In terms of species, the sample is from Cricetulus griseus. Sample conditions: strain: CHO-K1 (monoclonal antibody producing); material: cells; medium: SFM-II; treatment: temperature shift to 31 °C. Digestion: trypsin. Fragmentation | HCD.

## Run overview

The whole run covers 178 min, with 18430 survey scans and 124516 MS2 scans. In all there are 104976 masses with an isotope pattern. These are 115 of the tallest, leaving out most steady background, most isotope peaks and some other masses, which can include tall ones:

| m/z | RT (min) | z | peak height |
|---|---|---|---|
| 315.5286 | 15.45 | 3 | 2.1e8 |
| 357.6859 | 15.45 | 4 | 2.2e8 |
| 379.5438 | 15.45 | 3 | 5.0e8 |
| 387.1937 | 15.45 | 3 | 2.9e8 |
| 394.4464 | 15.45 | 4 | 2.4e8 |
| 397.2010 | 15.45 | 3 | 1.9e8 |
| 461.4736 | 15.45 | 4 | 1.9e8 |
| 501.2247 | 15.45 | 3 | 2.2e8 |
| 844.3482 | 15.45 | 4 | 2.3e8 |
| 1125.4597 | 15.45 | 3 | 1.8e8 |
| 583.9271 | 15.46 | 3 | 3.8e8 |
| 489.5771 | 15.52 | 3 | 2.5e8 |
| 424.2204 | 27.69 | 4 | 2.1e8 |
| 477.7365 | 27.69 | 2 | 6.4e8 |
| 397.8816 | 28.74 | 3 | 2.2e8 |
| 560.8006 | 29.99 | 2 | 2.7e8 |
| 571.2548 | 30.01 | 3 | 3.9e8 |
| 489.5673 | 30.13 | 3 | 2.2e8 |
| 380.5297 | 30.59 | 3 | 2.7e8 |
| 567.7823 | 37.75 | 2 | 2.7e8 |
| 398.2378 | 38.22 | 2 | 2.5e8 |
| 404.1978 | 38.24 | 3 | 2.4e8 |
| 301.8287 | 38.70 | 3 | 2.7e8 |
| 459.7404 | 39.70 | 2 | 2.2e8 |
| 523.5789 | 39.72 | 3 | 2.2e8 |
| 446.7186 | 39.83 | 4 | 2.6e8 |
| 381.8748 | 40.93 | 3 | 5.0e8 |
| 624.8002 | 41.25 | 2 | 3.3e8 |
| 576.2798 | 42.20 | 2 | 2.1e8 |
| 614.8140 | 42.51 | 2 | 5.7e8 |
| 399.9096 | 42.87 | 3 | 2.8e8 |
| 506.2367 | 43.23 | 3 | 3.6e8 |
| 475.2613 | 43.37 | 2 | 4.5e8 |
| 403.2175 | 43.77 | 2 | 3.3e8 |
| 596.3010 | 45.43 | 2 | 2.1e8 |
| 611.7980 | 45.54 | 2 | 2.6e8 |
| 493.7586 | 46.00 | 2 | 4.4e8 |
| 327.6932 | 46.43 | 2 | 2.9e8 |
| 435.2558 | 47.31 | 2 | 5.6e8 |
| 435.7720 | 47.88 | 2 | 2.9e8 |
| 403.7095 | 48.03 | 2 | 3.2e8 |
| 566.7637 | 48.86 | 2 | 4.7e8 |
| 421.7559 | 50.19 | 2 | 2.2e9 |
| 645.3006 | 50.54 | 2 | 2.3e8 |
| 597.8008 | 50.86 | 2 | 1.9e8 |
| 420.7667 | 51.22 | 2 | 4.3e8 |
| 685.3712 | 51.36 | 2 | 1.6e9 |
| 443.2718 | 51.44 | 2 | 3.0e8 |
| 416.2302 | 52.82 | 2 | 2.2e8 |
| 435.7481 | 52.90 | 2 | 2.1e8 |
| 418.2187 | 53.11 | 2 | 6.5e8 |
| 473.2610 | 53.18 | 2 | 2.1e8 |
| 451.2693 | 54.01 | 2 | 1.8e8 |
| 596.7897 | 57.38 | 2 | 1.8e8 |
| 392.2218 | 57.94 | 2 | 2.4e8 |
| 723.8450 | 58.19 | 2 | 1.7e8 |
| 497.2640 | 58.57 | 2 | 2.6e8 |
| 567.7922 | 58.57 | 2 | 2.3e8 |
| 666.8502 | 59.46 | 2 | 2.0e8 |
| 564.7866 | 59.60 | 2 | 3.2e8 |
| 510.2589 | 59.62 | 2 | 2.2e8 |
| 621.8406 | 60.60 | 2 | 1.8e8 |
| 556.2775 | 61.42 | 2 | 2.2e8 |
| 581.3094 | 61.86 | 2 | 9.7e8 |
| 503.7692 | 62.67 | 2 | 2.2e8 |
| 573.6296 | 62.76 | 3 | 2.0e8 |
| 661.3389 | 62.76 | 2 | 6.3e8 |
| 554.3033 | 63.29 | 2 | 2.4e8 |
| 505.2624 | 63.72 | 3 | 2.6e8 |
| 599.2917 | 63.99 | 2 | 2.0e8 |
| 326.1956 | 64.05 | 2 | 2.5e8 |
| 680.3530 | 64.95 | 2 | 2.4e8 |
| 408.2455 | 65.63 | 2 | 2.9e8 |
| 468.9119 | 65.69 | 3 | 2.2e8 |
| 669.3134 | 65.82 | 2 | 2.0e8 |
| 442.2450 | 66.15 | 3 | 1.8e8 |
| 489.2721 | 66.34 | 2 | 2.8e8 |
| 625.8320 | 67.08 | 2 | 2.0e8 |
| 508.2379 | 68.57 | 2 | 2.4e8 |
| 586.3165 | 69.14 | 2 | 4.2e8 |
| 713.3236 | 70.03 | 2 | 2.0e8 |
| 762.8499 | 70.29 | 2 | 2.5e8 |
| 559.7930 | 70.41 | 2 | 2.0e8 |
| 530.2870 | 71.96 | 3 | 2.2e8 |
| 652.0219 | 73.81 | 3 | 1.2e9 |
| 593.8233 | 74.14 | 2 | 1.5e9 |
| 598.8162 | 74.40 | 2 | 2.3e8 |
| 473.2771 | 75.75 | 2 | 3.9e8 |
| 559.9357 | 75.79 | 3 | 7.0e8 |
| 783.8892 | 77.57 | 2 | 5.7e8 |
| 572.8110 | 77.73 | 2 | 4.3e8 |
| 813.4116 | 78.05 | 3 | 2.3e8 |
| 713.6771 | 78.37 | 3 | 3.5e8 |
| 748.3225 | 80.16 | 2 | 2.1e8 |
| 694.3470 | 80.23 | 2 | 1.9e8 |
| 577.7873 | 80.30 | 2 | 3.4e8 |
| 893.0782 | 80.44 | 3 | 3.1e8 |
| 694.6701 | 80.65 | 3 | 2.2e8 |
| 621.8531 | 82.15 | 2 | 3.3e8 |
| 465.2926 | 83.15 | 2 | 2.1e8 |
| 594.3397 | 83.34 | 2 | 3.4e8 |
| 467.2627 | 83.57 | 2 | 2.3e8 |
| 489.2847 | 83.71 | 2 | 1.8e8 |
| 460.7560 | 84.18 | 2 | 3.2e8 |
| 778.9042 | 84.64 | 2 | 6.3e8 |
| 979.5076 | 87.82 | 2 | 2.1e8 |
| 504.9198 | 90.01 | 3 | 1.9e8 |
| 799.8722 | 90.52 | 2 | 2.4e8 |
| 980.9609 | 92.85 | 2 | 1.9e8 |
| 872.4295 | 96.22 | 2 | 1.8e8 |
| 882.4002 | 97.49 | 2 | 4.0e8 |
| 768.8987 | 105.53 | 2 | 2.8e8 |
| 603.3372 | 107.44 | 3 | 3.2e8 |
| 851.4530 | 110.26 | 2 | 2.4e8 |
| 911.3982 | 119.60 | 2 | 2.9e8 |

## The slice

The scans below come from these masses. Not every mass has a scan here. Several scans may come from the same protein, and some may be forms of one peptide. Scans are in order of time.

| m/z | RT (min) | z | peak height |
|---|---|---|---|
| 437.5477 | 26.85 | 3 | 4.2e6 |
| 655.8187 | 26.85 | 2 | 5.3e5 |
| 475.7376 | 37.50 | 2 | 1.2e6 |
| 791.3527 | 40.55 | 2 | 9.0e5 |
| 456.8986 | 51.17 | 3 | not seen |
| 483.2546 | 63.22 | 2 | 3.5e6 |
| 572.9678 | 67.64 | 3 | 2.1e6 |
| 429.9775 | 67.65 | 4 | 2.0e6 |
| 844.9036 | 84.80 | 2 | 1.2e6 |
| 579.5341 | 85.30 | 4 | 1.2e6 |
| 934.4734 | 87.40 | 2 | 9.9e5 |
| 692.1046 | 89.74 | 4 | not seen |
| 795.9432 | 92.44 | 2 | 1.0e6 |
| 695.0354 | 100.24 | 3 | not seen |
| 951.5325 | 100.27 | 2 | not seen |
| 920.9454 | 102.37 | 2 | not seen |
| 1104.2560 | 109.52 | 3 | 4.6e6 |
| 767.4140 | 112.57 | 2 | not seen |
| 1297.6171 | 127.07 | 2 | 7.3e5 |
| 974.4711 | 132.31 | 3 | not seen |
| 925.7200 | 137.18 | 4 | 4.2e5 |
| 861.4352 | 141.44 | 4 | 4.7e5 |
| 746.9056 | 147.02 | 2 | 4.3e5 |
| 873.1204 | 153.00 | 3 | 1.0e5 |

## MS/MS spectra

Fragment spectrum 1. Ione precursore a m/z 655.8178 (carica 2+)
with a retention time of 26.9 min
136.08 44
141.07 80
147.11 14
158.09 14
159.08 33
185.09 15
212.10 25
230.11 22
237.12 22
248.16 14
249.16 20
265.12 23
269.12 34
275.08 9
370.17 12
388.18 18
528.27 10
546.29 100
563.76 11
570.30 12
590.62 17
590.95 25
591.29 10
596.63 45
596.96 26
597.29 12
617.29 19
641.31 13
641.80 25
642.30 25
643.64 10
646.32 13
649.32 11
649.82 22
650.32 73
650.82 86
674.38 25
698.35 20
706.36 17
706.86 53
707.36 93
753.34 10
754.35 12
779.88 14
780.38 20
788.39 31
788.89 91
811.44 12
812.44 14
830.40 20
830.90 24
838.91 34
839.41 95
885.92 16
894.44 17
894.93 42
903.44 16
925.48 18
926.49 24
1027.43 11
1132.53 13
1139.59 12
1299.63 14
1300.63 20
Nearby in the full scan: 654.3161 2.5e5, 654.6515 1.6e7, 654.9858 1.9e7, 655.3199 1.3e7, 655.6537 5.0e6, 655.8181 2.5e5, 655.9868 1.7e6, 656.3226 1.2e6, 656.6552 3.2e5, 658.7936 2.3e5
Ranking: {"ALVADSHPESER": "90%"}
Protein: Spectrin beta chain (Sptbn1, A0A8C2QCP7)
Identified fragments:
158.09  y1-NH3+
563.76  y10++
617.29  y5+
754.35  y6+
1027.43  y9+

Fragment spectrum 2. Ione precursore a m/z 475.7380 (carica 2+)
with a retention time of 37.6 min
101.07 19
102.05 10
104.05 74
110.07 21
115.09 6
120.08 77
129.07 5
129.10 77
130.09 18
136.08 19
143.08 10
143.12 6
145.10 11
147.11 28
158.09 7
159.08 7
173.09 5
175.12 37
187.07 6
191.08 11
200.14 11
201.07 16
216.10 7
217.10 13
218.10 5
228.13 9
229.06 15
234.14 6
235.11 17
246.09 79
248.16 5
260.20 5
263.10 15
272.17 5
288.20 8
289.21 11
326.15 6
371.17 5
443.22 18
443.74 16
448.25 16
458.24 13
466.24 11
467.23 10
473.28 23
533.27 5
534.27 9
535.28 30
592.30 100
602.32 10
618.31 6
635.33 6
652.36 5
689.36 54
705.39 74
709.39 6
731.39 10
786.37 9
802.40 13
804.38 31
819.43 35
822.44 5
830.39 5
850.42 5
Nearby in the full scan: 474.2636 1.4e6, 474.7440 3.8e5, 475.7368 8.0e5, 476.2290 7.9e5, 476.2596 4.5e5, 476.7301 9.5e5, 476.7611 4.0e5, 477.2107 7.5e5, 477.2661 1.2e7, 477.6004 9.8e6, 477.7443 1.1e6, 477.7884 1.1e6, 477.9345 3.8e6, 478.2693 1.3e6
Ranking: {"MNLGSSSVR": "99%"}
Protein: Target of Myb protein 1 isoform X1 (Tom1, A0A9J7FQP2)
Identified fragments:
104.05  imm. M
158.09  y1-NH3+
175.12  y1+
200.14  int NL-CO
218.10  a2+
228.13  int NL
229.06  b2-NH3+
246.09  b2+
448.25  y4+
467.23  precursor-NH3++
535.28  y5+
592.30  y6+
705.39  y7+
802.40  y8-NH3+
819.43  y8+

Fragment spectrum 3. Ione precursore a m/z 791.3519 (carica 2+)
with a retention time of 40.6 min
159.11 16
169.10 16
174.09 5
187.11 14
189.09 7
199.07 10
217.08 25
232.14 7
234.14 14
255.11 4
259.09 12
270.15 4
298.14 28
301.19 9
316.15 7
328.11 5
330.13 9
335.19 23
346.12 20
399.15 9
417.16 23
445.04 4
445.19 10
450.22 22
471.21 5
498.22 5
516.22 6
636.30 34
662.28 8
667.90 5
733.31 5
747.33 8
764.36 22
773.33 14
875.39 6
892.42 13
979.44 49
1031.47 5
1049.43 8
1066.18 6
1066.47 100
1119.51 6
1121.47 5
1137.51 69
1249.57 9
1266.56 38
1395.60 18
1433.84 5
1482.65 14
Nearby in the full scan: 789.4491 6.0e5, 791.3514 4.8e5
Ranking: {"VSEEASSQQWDTSK": "99%"}
Protein: Spectrin beta chain (Sptbn1, A0A8C2QCP7)
Identified fragments:
159.11  a2+
169.10  b2-H2O+
187.11  b2+
189.09  int TS
199.07  int SE-H2O
217.08  int SE
234.14  y2+
259.09  int EE
298.14  b3-H2O+
316.15  b3+
330.13  int EEA
335.19  y3+
346.12  int SEE
417.16  int SEEA
445.19  b4+
450.22  y4+
498.22  b5-H2O+
516.22  b5+
636.30  y5+
733.31  y13-NH3++
747.33  y6-NH3+
764.36  y6+
875.39  y7-NH3+
892.42  y7+
979.44  y8+
1066.47  y9+
1119.51  y10-H2O+
1137.51  y10+
1266.56  y11+
1395.60  y12+
1482.65  y13+

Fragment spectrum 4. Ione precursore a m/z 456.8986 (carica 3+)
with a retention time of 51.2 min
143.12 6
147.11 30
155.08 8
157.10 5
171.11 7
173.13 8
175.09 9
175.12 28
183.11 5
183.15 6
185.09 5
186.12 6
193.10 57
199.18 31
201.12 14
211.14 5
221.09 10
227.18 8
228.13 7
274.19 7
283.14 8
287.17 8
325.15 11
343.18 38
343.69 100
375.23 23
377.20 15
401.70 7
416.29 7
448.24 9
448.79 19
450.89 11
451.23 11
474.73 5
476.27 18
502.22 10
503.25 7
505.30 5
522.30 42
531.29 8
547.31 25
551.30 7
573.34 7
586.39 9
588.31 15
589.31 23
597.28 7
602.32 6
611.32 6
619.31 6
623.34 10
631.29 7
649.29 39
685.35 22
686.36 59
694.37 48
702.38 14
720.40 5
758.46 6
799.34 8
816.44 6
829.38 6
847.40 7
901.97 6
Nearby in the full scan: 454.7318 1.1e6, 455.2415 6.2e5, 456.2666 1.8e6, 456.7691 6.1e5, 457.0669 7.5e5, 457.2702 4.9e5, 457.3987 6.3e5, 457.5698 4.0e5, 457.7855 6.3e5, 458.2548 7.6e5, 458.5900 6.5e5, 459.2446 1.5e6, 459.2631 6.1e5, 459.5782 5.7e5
Ranking: {"FTREDPTFTVR": "99%"}
Protein: Elongation factor G, mitochondrial (Gfm1, G3I518)
Identified fragments:
175.12  y1+
274.19  y2+
325.15  b5++
375.23  y3+
450.89  precursor-H2O+++
451.23  precursor-NH3+++
502.22  int TRED
522.30  y4+
602.32  y10-H2O++
611.32  y10++
623.34  y5+
631.29  b5-H2O+
649.29  b5+
702.38  y6-H2O+
720.40  y6+
829.38  b7-H2O+
847.40  b7+

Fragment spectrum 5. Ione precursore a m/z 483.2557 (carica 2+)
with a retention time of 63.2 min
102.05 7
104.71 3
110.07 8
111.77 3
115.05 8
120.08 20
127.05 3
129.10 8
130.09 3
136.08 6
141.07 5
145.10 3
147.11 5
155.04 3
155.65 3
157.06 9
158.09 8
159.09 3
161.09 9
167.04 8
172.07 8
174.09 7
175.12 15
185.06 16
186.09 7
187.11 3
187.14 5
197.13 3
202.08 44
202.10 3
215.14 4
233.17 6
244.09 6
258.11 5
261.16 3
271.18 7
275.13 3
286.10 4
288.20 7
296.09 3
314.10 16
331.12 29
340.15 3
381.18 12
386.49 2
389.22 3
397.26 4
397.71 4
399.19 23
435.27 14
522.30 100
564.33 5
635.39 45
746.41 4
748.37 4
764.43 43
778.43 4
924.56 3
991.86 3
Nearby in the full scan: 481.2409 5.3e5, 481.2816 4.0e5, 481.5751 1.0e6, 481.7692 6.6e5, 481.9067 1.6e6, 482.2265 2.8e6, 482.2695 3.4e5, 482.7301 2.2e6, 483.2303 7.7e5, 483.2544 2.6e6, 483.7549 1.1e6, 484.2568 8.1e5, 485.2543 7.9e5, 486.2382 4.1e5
Ranking: {"SNEISFIR": "99%"}
Protein: Elongation factor G, mitochondrial (Gfm1, G3I518)
Identified fragments:
102.05  imm. E
120.08  imm. F
158.09  y1-NH3+
174.09  a2+
175.12  y1+
185.06  b2-NH3+
202.08  b2+
233.17  int FI-CO
244.09  int NE
261.16  int FI
271.18  y2-NH3+
288.20  y2+
314.10  b3-NH3+
331.12  b3+
435.27  y3+
522.30  y4+
635.39  y5+
746.41  y6-H2O+
764.43  y6+

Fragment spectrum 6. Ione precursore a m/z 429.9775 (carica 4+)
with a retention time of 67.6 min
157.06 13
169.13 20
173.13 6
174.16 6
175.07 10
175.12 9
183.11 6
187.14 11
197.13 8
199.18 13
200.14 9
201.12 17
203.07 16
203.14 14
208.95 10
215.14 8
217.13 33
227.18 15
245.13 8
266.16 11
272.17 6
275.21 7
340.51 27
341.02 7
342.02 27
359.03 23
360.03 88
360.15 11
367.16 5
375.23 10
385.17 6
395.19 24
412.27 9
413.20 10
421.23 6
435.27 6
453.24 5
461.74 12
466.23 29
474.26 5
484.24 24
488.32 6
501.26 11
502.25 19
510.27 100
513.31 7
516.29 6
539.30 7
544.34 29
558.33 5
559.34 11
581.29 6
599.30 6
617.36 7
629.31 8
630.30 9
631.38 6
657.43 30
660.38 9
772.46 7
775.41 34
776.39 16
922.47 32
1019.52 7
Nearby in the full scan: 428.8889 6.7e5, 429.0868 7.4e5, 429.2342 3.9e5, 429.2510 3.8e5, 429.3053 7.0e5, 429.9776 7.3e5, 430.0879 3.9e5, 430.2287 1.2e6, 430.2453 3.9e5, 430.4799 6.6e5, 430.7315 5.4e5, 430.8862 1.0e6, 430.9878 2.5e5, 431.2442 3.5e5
Ranking: {"ETVTAPVPFDFTHKK": "99%"}
Protein: Elongation factor G, mitochondrial (Gfm1, G3I518)
Identified fragments:
275.21  y2+
340.51  y8+++
360.15  int PFD
412.27  y3+
413.20  b4-H2O+
461.74  y7++
474.26  a5+
484.24  b5-H2O+
501.26  y8-H2O++
502.25  b5+
510.27  y8++
513.31  y4+
581.29  b6-H2O+
599.30  b6+
660.38  y5+
775.41  y6+
922.47  y7+
1019.52  y8+

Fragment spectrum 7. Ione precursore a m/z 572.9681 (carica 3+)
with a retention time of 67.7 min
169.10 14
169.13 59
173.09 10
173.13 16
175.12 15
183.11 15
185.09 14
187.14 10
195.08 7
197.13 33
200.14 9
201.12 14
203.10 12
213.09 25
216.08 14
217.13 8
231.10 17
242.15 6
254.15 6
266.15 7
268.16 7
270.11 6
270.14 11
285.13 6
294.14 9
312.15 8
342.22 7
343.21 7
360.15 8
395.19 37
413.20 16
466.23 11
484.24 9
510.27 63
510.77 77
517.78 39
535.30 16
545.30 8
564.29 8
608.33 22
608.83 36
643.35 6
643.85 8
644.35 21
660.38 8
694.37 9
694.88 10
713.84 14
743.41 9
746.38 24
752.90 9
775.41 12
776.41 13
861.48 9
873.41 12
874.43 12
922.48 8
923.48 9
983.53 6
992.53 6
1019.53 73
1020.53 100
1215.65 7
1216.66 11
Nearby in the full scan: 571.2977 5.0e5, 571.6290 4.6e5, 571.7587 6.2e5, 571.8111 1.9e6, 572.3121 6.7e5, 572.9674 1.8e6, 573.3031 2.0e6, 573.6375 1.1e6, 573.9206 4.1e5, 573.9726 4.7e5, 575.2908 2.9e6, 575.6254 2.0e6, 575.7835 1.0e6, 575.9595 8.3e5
Same neutral mass as scan 6, in a different charge state and at about the same time. The peaks in common include that scan's y5+, y6+, y7+, y8+ and y8++.
Ranking: {"ETVTAPVPFDFTHKK": "99%"}
Protein: Elongation factor G, mitochondrial (Gfm1, G3I518)
Identified fragments:
203.10  a2+
213.09  b2-H2O+
231.10  b2+
268.16  int APV
270.14  int TAP
312.15  b3-H2O+
360.15  int PFD
413.20  b4-H2O+
484.24  b5-H2O+
510.27  y8++
510.77  y8++ 13C
608.33  y10++
643.35  y5-NH3+
643.85  y11++
660.38  y5+
694.37  y12++
694.88  y12++ 13C
775.41  y6+
922.48  y7+
1019.53  y8+
1215.65  y10+

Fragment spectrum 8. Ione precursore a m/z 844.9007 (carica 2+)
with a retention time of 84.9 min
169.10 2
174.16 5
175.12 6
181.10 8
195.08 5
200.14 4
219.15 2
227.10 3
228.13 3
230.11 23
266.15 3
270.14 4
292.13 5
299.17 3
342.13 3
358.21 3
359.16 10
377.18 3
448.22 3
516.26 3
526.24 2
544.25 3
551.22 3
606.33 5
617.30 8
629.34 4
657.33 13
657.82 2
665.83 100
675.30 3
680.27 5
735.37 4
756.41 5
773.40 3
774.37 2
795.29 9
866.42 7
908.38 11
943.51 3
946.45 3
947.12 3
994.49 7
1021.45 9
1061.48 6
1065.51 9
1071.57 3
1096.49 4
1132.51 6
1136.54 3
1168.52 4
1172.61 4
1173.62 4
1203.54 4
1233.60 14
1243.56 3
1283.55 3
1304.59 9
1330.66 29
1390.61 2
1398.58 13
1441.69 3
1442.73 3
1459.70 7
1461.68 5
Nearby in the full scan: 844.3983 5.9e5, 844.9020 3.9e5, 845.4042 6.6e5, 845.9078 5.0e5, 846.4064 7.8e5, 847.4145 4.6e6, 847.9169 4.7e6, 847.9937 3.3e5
Ranking: {"TQEPPAAQMEGFLNR": "99%"}
Protein: Spectrin beta chain (Sptbn1, A0A8C2QCP7)
Identified fragments:
169.10  int PA
175.12  y1+
200.14  int LN-CO
227.10  int EP
228.13  int LN
230.11  b2+
266.15  int PPA
342.13  b3-NH3+
359.16  b3+
606.33  y5+
617.30  y11++
665.83  y12++
735.37  y6+
866.42  y7+
1065.51  y9+
1136.54  y10+
1233.60  y11+
1330.66  y12+
1441.69  y13-H2O+
1459.70  y13+

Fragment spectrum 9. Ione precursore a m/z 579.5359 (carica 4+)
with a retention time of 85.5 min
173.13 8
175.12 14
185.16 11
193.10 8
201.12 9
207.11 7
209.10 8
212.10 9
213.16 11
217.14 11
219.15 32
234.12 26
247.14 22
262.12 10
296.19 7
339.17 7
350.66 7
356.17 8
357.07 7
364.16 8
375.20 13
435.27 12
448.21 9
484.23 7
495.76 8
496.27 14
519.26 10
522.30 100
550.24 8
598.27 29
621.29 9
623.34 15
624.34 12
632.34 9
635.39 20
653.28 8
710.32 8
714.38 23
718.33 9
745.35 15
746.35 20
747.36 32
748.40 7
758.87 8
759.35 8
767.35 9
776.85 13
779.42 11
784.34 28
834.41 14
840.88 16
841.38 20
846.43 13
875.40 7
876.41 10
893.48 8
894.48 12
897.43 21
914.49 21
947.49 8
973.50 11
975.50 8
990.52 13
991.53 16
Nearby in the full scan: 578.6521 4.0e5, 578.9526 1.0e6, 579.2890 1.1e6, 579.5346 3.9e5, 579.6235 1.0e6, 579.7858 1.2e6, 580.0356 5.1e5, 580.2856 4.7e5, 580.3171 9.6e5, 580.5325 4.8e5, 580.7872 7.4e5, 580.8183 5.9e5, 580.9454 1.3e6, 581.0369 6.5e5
Compared with scan 5, the neutral mass is about 1349.62 Da heavier. Recurring here: scan 5's y1+, y3+, y4+ and y5+.
Ranking: {"FVLQDGAHHMVDSNEISFIR": "90%"}
Protein: Elongation factor G, mitochondrial (Gfm1, G3I518)
Identified fragments:
175.12  y1+
219.15  a2+
247.14  b2+
435.27  y3+
522.30  y4+
635.39  y5+
710.32  b13-H2O++
767.35  b14-H2O++
840.88  b15++
841.38  b15++ 13C
897.43  b16++
947.49  y8-H2O+
Another precursor seems to contribute: AHFQNFPNGVTDFIK/3 at m/z 578.95, with b2+ 209.10, b3+ 356.17, b4+ 484.23, b5+ 598.27, y5+ 623.34, b6+ 745.35, y8+ 893.48, y9+ 990.52

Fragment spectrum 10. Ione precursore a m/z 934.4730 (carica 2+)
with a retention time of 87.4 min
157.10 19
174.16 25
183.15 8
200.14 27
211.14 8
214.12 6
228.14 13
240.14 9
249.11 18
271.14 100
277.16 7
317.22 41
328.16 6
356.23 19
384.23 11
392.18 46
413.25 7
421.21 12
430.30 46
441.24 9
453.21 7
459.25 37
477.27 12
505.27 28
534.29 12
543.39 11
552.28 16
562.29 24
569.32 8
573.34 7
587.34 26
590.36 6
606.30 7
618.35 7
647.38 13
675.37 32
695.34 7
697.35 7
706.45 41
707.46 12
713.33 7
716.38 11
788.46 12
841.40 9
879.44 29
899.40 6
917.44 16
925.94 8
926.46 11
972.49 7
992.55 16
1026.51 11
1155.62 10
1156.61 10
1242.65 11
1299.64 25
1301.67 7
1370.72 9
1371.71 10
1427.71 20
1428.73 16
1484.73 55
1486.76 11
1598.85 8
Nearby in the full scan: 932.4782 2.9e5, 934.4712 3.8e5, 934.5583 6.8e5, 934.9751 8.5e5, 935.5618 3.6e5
Ranking: {"GVNIGGAGSYIYEKPLTE": "99%"}
Protein: Cysteine-rich protein 2 (Crip2, A0A9J7JS12)
Identified fragments:
157.10  b2+
228.14  int IGG
249.11  y2+
271.14  b3+
356.23  a4+
384.23  b4+
413.25  a5+
441.24  b5+
459.25  y4+
534.29  int IYEK
552.28  b7-NH3+
587.34  y5+
695.34  b9-H2O+
716.38  y6+
879.44  y7+
1299.64  y11+
1427.71  y13+
1484.73  y14+

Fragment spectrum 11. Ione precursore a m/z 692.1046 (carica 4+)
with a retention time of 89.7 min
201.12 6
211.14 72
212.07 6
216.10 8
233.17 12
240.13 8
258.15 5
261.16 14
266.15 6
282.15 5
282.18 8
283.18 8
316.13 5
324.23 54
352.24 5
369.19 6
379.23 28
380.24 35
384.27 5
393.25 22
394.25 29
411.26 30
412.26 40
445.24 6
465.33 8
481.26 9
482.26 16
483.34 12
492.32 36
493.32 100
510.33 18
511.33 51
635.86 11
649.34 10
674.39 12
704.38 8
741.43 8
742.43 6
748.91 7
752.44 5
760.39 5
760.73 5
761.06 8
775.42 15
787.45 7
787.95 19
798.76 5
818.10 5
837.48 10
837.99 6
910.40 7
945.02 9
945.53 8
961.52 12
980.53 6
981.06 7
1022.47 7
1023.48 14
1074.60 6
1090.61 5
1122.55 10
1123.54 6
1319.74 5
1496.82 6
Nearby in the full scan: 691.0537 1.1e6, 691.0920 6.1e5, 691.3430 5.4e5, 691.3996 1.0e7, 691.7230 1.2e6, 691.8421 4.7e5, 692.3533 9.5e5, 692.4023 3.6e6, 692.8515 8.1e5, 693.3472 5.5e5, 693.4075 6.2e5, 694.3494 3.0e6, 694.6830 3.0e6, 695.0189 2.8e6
Ranking: {"NNSGLSMESIHVPEPVISVAMKPSNK": "90%"}
Protein: Elongation factor G, mitochondrial (Gfm1, G3I518)
Identified fragments:
212.07  b2-NH3+
261.16  y2+
316.13  b3+
445.24  y4+
481.26  y9++
635.86  y12++
704.38  y6+
748.91  y14++
760.73  y21+++
775.42  y7+
961.52  y9+
1074.60  y10+
1496.82  y14+

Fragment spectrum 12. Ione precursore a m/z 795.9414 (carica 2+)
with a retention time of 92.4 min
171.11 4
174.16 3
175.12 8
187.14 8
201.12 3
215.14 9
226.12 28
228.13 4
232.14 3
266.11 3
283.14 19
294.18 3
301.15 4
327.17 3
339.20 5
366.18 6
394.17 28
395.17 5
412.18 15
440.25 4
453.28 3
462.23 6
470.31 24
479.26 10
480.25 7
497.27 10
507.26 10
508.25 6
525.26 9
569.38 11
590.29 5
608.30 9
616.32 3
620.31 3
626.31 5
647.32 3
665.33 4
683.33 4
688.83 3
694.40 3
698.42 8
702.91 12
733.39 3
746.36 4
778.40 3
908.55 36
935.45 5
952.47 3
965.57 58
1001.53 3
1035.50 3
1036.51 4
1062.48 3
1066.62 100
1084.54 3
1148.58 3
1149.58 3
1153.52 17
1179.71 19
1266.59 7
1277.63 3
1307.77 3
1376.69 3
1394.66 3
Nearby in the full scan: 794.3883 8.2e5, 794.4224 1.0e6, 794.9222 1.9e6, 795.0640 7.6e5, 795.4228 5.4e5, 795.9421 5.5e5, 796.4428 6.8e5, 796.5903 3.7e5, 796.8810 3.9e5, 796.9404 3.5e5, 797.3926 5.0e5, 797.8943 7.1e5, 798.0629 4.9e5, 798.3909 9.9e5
Ranking: {"EGPQITGPIEVPVVR": "99%"}
Protein: Cysteine-rich protein 2 (Crip2, A0A9J7JS12)
Identified fragments:
175.12  y1+
187.14  int IT-CO
215.14  int IT
226.12  int PQ
266.11  b3-H2O+
283.14  int GPQ
339.20  int PQI
394.17  b4-H2O+
412.18  b4+
440.25  int PQIT
453.28  y4-NH3+
470.31  y4+
497.27  a5+
507.26  b5-H2O+
525.26  b5+
569.38  y5+
608.30  b6-H2O+
626.31  b6+
683.33  b7+
694.40  y13-NH3++
698.42  y6+
702.91  y13++
908.55  y8+
965.57  y9+
1066.62  y10+
1179.71  y11+
1307.77  y12+

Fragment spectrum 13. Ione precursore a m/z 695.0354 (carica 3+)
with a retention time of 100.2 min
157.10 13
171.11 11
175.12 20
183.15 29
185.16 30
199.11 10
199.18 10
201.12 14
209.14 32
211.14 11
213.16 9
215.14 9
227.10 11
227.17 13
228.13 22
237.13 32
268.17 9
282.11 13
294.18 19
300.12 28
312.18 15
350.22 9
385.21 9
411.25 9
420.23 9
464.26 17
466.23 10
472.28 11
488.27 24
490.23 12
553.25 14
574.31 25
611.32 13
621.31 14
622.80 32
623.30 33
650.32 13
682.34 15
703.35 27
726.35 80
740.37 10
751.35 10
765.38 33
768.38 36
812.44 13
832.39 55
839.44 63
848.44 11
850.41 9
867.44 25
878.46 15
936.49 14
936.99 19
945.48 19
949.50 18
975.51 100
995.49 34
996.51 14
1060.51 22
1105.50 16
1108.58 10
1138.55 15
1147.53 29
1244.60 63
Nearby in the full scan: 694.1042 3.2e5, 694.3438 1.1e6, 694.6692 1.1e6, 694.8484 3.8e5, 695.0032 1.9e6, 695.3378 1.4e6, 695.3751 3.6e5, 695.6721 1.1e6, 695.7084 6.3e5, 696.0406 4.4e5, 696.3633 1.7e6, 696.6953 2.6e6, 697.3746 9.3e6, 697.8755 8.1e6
Ranking: {"LNHNAAFVQIPIGLEGDFK": "99%"}
Protein: Elongation factor G, mitochondrial (Gfm1, G3I518)
Identified fragments:
228.13  b2+
268.17  int PIG
294.18  y2+
466.23  y4+
488.27  y9++
621.31  b6+
751.35  b7-NH3+
765.38  y7+
768.38  b7+
850.41  b8-NH3+
867.44  b8+
878.46  y8+
975.51  y9+
995.49  b9+
1108.58  b10+
Another precursor seems to contribute: HVINFDLPSDIEEYVHR/3 at m/z 695.01, with y1+ 175.12, b2+ 237.13, y2+ 312.18, b3+ 350.22, y3+ 411.25, b4+ 464.26, y4+ 574.31, y5+ 703.35, b6+ 726.35, y6+ 832.39, b7+ 839.44, b8+ 936.49, y7+ 945.48, b10+ 1138.55, y9+ 1147.53, y10+ 1244.60

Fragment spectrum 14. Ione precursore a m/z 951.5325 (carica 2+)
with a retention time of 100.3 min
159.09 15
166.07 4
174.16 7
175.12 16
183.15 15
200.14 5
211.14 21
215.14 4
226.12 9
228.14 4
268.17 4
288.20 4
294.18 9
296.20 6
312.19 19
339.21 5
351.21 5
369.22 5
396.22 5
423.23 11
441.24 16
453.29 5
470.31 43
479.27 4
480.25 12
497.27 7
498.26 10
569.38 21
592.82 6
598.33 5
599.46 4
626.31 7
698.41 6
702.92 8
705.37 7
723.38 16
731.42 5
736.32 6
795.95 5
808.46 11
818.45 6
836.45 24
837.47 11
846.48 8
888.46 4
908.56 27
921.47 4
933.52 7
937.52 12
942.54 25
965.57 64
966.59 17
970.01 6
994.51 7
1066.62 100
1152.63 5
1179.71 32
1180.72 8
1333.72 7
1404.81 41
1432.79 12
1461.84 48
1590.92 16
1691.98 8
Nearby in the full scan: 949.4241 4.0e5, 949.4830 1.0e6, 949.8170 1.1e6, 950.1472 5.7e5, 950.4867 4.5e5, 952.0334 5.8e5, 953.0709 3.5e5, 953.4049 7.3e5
Against scan 12, the neutral mass is about 311.18 Da heavier. Shared peaks include that scan's y4+, y5+, y6+, y8+, y9+, y10+, y11+ and y13++. Moved by the same mass: that scan's b4+ to 723.38 (b7+ here), b5+ to 836.45 (b8+ here), b6+ to 937.52 (b9+ here), b7+ to 994.51 (b10+ here).
Ranking: {"PLTEGPQITGPIEVPVVR": "99%"}
Protein: Cysteine-rich protein 2 (Crip2, A0A9J7JS12)
Identified fragments:
175.12  y1+
183.15  a2+
211.14  b2+
215.14  int LT
226.12  int PQ
268.17  int GPI
294.18  b3-H2O+
296.20  int VPV
312.19  b3+
396.22  int GPQI
423.23  b4-H2O+
441.24  b4+
453.29  y4-NH3+
470.31  y4+
480.25  b5-H2O+
497.27  int PQITG
498.26  b5+
569.38  y5+
698.41  y6+
702.92  y13++
705.37  b7-H2O+
723.38  b7+
731.42  y14++
795.95  y15++
818.45  b8-H2O+
836.45  b8+
837.47  y16-H2O++
846.48  y16++
908.56  y8+
937.52  b9+
942.54  precursor-H2O++
965.57  y9+
994.51  b10+
1066.62  y10+
1179.71  y11+
1333.72  b13+
1404.81  y13+
1432.79  b14+
1461.84  y14+

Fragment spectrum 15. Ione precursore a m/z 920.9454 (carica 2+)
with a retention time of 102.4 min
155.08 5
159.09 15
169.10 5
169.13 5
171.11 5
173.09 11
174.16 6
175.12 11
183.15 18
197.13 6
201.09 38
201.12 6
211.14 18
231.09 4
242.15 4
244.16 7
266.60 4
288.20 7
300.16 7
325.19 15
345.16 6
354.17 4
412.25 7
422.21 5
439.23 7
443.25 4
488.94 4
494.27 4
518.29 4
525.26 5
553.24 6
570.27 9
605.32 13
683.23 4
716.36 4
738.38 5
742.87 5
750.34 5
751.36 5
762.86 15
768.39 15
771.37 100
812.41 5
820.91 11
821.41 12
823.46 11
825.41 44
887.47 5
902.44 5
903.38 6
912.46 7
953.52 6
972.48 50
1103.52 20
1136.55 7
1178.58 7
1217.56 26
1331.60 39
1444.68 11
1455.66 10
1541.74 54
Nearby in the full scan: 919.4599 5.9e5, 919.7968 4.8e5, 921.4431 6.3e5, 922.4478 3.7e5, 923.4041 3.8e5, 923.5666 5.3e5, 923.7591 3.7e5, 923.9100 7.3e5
Ranking: {"AEVPLNNMFGYSTELR": "99%"}
Protein: Elongation factor G, mitochondrial (Gfm1, G3I518)
Identified fragments:
169.13  int VP-CO
173.09  a2+
175.12  y1+
183.15  int PL-CO
197.13  int VP
201.09  b2+
211.14  int PL
288.20  y2+
300.16  b3+
325.19  int PLN
439.23  int PLNN
518.29  y4+
605.32  y5+
738.38  b7+
751.36  y6-NH3+
762.86  y13-NH3++
768.39  y6+
771.37  y13++
820.91  y14++
821.41  y14++ 13C
825.41  y7+
972.48  y8+
1103.52  y9+
1217.56  y10+
1331.60  y11+
1444.68  y12+
1541.74  y13+

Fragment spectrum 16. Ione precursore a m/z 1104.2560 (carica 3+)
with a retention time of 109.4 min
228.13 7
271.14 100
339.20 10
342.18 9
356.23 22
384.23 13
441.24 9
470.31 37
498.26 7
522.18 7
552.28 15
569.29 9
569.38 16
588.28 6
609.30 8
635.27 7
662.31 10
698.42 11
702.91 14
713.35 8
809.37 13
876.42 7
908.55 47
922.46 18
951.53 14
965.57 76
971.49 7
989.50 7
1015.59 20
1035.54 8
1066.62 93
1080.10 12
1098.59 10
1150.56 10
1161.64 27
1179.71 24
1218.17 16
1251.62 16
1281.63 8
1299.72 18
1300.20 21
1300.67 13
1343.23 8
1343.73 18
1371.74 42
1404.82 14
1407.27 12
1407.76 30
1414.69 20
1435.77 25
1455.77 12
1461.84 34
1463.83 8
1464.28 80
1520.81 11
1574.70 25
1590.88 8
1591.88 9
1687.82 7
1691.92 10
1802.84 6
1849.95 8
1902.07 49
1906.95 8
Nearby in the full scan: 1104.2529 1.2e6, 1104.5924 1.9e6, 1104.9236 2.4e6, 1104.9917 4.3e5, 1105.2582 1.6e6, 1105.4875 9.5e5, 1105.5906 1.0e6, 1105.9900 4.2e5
Against scan 14, this peptide measures about 1408.70 Da heavier. Recurring here: scan 14's y6+, y8+, y9+, y10+, y11+, y13+, y13++ and y14+. Moved by the same mass, divided by the ion's charge: scan 14's b4+ to 1849.95 (b18+ here), b5+ to 1906.95 (b19+ here), y14++ to 1435.77 (y27++ here).
Ranking: {"GVNIGGAGSYIYEKPLTEGPQITGPIEVPVVR": "99%"}
Protein: Cysteine-rich protein 2 (Crip2, A0A9J7JS12)
Identified fragments:
228.13  int NI
271.14  b3+
339.20  int PQI
342.18  int NIGG
356.23  y3-NH3+
384.23  b4+
441.24  b5+
470.31  y4+
498.26  b6+
552.28  b7-NH3+
569.29  b7+
569.38  y5+
609.30  b8-NH3+
698.42  y6+
702.91  y13++
713.35  b9+
876.42  b10+
908.55  y8+
951.53  y18++
965.57  y9+
971.49  b11-H2O+
989.50  b11+
1015.59  y19++
1066.62  y10+
1080.10  y20++
1098.59  precursor-NH3+++
1161.64  y21++
1179.71  y11+
1218.17  y22++
1281.63  b13+
1299.72  y23++
1343.23  y24++
1343.73  y24++ 13C
1371.74  y25++
1404.82  y13+
1407.27  y26++
1435.77  y27++
1455.77  y28-NH3++
1461.84  y14+
1464.28  y28++
1520.81  y29++
1590.88  y15+
1591.88  y15+ 13C
1691.92  y16+
1849.95  b18+
1902.07  y18+
1906.95  b19+
Another precursor seems to contribute: YDQDLC[+57.0215]YTDILFTEQER/2 at m/z 1104.99, with b4+ 522.18, b5+ 635.27, y5+ 662.31, y6+ 809.37, y7+ 922.46, y8+ 1035.54, y10+ 1251.62, y11+ 1414.69, y12+ 1574.70

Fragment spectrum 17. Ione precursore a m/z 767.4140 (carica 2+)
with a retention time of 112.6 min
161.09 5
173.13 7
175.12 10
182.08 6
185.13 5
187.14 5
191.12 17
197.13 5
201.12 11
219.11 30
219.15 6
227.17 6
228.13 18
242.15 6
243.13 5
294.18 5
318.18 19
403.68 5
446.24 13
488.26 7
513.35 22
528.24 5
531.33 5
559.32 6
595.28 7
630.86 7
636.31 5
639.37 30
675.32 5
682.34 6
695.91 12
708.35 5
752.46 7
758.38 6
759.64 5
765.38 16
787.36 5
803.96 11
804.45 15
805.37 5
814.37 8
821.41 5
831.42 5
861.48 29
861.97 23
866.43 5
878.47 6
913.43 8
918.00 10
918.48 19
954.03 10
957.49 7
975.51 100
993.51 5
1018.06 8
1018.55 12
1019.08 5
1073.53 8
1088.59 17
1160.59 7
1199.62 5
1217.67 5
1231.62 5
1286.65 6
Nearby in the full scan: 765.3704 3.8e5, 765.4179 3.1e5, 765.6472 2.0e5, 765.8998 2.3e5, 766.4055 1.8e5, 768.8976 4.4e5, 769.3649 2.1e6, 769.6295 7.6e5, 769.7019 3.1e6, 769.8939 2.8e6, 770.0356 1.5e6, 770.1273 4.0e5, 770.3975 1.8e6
Compared with scan 13, the neutral mass is about 549.27 Da lighter. Recurring here: scan 13's y2+, y7+, y8+, y9+ and y9++. Shifted by that mass: that scan's b7+ to 219.11 (b2+ here), b10+ to 559.32 (b5+ here).
Ranking: {"AFVQIPIGLEGDFK": "99%"}
Protein: Elongation factor G, mitochondrial (Gfm1, G3I518)
Identified fragments:
191.12  a2+
219.11  b2+
294.18  y2+
318.18  b3+
446.24  b4+
488.26  y9++
531.33  a5+
559.32  b5+
595.28  y5+
708.35  y6+
765.38  y7+
878.47  y8+
957.49  y9-H2O+
975.51  y9+
1088.59  y10+
1199.62  y11-NH3+

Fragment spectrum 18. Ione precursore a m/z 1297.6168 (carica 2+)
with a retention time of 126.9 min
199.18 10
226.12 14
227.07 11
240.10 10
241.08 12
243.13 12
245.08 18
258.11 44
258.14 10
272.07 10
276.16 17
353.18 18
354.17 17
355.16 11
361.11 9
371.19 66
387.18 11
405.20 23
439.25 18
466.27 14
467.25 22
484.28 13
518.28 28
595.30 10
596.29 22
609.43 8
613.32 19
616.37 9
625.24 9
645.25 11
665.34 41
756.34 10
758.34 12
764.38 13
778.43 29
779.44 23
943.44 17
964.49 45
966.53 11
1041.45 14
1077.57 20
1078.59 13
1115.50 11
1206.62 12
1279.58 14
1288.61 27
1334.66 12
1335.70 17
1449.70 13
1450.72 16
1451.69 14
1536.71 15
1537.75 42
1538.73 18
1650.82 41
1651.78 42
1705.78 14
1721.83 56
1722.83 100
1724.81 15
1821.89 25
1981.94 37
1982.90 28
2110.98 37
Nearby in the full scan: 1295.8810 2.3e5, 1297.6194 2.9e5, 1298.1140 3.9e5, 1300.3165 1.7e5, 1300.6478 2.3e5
Ranking: {"QELIEC[+57.0215]VAN[+0.9840]SDEQLGELFLEEK": "45%", "QELIEC[+57.0215]VANSDEQ[+0.9840]LGELFLEEK": "40%", "QELIEC[+57.0215]VANSDEQLGELFLEEK isolated at M+1": "5%"}
Protein: Elongation factor G, mitochondrial (Gfm1, G3I518)
Identified fragments for the first candidate:
227.07  int DE-H2O
240.10  b2-H2O+
241.08  b2-NH3+
243.13  int EL
245.08  int DE
258.11  b2+
258.14  y2-H2O+
276.16  y2+
353.18  b3-H2O+
354.17  b3-NH3+
371.19  b3+
387.18  y3-H2O+
405.20  y3+
466.27  b4-H2O+
467.25  b4-NH3+
484.28  b4+
518.28  y4+
595.30  b5-H2O+
596.29  b5-NH3+
613.32  b5+
665.34  y5+
756.34  b6-NH3+
778.43  y6+
943.44  b8+
964.49  y8+
1041.45  b9-NH3+
1077.57  y9+
1288.61  precursor-H2O++
1334.66  y11+
1449.70  y12+
1536.71  y13+
1651.78  y14+
1705.78  y15-NH3+
1722.83  y15+
1821.89  y16+
1981.94  y17+
2110.98  y18+

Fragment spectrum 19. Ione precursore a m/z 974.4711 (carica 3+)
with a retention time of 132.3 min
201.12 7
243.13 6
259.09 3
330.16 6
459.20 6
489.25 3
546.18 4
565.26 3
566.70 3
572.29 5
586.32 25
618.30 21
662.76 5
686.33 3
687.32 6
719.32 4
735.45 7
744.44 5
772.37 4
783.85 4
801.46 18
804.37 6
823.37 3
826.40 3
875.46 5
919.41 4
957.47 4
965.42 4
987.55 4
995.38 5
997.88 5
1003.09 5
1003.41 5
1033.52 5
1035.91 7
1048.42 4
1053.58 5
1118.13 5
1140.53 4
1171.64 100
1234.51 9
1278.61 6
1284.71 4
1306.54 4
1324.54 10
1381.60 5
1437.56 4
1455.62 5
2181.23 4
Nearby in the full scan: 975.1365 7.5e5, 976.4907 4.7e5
Ranking: {"SIEELDC[+57.0215]SFNEIEALPSSVGQLTNIR": "90%"}
Protein: Erbin (Erbin, A0A8C2MEX1)
Identified fragments:
201.12  b2+
243.13  int IE
259.09  int EE
330.16  b3+
459.20  b4+
572.29  b5+
586.32  y11++
687.32  b6+
744.44  y6+
801.46  y7+
987.55  y9+
1171.64  y11+
1284.71  y12+
1306.54  b11-H2O+
1324.54  b11+

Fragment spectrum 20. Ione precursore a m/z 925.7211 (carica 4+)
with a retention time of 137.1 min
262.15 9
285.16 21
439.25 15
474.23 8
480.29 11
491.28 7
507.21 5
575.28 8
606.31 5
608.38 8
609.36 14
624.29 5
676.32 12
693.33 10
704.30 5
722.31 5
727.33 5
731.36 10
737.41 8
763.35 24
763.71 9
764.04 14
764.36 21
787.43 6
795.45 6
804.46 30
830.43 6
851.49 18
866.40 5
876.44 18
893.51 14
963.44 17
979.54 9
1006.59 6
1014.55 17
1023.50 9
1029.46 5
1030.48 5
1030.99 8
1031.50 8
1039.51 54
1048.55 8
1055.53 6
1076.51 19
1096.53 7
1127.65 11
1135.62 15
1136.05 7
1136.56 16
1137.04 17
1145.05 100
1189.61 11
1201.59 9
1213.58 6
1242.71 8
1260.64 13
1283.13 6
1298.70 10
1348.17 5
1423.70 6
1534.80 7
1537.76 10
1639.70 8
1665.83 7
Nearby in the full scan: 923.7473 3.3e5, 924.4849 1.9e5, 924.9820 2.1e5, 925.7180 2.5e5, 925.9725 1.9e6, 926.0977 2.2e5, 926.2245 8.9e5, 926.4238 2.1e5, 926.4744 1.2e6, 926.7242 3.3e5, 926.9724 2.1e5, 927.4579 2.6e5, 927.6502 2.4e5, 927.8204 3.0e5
Ranking: {"GVQPLLDAVLEYLPNPSEVQNYAILNQDDSKEK": "99%"}
Protein: Elongation factor G, mitochondrial (Gfm1, G3I518)
Identified fragments:
285.16  b3+
439.25  int PLLD
491.28  y4+
606.31  y5+
608.38  b6+
609.36  int PLLDAV
693.33  y18+++
704.30  y6-NH3+
731.36  y19+++
763.71  y20+++
764.04  y20+++ 13C
893.51  b9+
963.44  y8+
1006.59  b10+
1030.48  y18-H2O++
1030.99  y18-NH3++
1031.50  y27+++
1039.51  y18++
1076.51  y9+
1096.53  y19++
1135.62  b11+
1136.05  y20-H2O++
1145.05  y20++
1189.61  y10+
1201.59  y21++
1260.64  y11+
1283.13  y22++
1298.70  b12+
1423.70  y12+
1537.76  y13+
1665.83  y14+
Another precursor seems to contribute: GTFGDMLDTPDPYVELFISTTPDSR/3 at m/z 925.44, with y2+ 262.15, y4+ 474.23, y5+ 575.28, y6+ 676.32, b7+ 722.31, y8+ 876.44, y9+ 1023.50

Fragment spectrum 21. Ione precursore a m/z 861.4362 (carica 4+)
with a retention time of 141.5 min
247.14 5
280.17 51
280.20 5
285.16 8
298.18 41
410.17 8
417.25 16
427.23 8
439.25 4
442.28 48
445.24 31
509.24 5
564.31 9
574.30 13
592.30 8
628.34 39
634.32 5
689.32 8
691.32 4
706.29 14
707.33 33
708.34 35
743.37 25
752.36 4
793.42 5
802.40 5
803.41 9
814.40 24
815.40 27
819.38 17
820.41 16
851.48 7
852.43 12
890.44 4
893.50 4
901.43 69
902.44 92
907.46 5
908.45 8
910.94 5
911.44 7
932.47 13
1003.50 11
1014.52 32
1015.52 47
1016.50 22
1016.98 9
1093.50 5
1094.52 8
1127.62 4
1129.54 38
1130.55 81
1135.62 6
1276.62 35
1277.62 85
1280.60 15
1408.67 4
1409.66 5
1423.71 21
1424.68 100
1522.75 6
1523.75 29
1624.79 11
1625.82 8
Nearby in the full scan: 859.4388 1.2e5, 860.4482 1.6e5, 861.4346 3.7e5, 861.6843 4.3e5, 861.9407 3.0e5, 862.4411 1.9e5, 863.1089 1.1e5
Against scan 20, the neutral mass is about 257.14 Da lighter. Shared peaks include scan 20's b3+, b9+ and b11+. Moved by the same mass: that scan's y8+ to 706.29 (y6+ here), y9+ to 819.38 (y7+ here), y10+ to 932.47 (y8+ here), y11+ to 1003.50 (y9+ here), y13+ to 1280.60 (y11+ here).
Ranking: {"GVQPLLDAVLEYLPNPSEVQNYAILNQDDSK": "90%"}
Protein: Elongation factor G, mitochondrial (Gfm1, G3I518)
Identified fragments:
285.16  b3+
706.29  y6+
819.38  y7+
893.50  b9+
902.44  y16-NH3++
910.94  y16++
911.44  y16++ 13C
932.47  y8+
1003.50  y9+
1016.50  y18++
1135.62  b11+
1280.60  y11+
1408.67  y12+
1409.66  y25-NH3++
1522.75  y27-NH3++

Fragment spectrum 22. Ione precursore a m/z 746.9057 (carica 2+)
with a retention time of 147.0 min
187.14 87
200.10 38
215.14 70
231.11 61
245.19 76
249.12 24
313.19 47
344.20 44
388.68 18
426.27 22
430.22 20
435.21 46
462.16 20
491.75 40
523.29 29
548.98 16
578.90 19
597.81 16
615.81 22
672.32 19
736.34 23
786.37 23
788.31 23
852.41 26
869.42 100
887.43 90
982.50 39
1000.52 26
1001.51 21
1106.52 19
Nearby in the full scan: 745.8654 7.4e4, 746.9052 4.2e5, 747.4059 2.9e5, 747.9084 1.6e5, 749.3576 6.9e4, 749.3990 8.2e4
Ranking: {"QALIDMNTLFTLL": "99%"}
Protein: Iron-sulfur clusters transporter ABCB7, mitochondrial (Abcb7, A0A8C2MFD7)
Identified fragments:
187.14  int TL-CO
200.10  b2+
215.14  int TL
231.11  int FT-H2O
245.19  y2+
249.12  int FT
313.19  b3+
426.27  b4+
523.29  b5-H2O+
869.42  b8-H2O+
887.43  b8+
982.50  b9-H2O+
1000.52  b9+

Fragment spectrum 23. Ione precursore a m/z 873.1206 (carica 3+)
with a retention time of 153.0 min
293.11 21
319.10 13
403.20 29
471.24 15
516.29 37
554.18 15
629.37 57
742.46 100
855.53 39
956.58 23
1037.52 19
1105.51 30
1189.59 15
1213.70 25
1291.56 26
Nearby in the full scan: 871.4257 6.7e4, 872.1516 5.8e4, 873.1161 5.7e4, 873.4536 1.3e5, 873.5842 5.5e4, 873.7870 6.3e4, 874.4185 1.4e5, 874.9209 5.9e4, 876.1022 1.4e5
Ranking: {"YESPASDLLEWIEQTIIILNNR": "90%"}
Protein: a variant or close relative of Spectrin beta chain (Sptbn1, A0A8C2QCP7)
Identified fragments:
293.11  b2+
403.20  y3+
471.24  int DLLE
516.29  y4+
629.37  y5+
742.46  y6+
855.53  y7+
956.58  y8+
1105.51  b10+
1213.70  y10+
1291.56  b11+

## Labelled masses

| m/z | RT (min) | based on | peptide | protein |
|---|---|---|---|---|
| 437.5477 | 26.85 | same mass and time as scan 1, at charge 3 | ALVADSHPESER | Sptbn1 |
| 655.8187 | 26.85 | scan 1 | ALVADSHPESER | Sptbn1 |
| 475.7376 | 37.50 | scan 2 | MNLGSSSVR | Tom1 |
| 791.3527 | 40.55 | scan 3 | VSEEASSQQWDTSK | Sptbn1 |
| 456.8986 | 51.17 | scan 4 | FTREDPTFTVR | Gfm1 |
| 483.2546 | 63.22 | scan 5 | SNEISFIR | Gfm1 |
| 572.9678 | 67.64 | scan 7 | ETVTAPVPFDFTHKK | Gfm1 |
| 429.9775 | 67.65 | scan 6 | ETVTAPVPFDFTHKK | Gfm1 |
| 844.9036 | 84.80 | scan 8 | TQEPPAAQMEGFLNR | Sptbn1 |
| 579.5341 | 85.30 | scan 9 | FVLQDGAHHMVDSNEISFIR | Gfm1 |
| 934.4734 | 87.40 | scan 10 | GVNIGGAGSYIYEKPLTE | Crip2 |
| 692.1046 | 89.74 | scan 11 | NNSGLSMESIHVPEPVISVAMKPSNK | Gfm1 |
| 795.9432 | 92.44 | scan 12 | EGPQITGPIEVPVVR | Crip2 |
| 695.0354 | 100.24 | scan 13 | LNHNAAFVQIPIGLEGDFK | Gfm1 |
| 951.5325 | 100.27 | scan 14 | PLTEGPQITGPIEVPVVR | Crip2 |
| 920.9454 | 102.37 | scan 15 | AEVPLNNMFGYSTELR | Gfm1 |
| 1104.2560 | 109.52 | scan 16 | GVNIGGAGSYIYEKPLTEGPQITGPIEVPVVR | Crip2 |
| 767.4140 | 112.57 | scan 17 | AFVQIPIGLEGDFK | Gfm1 |
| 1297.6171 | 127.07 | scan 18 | QELIEC[+57.0215]VAN[+0.9840]SDEQLGELFLEEK (modification uncertain) | Gfm1 |
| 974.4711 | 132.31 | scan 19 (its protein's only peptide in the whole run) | SIEELDC[+57.0215]SFNEIEALPSSVGQLTNIR | Erbin (rests on one peptide) |
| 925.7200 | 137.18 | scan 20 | GVQPLLDAVLEYLPNPSEVQNYAILNQDDSKEK | Gfm1 |
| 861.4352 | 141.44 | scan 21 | GVQPLLDAVLEYLPNPSEVQNYAILNQDDSK | Gfm1 |
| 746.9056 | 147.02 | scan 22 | QALIDMNTLFTLL | Abcb7 |
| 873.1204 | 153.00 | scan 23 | YESPASDLLEWIEQTIIILNNR | a variant or close relative of Sptbn1 |

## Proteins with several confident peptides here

- Scans 1, 3, 8 and 23: 4 peptides of Spectrin beta chain (Sptbn1, A0A8C2QCP7) or of its close relatives.
- Scans 4, 5, 6, 7, 9, 11, 13, 15, 17, 18, 20 and 21: 11 peptides of Elongation factor G, mitochondrial (Gfm1, G3I518). These scans cover residues 195-213, 252-273, 306-338, 435-460, 473-483, 527-541, 609-628 and 689-704 of its 751 residues.
- Scans 10, 12, 14 and 16: 4 peptides of Cysteine-rich protein 2 (Crip2, A0A9J7JS12). These scans cover residues 96-127 of its 238 residues.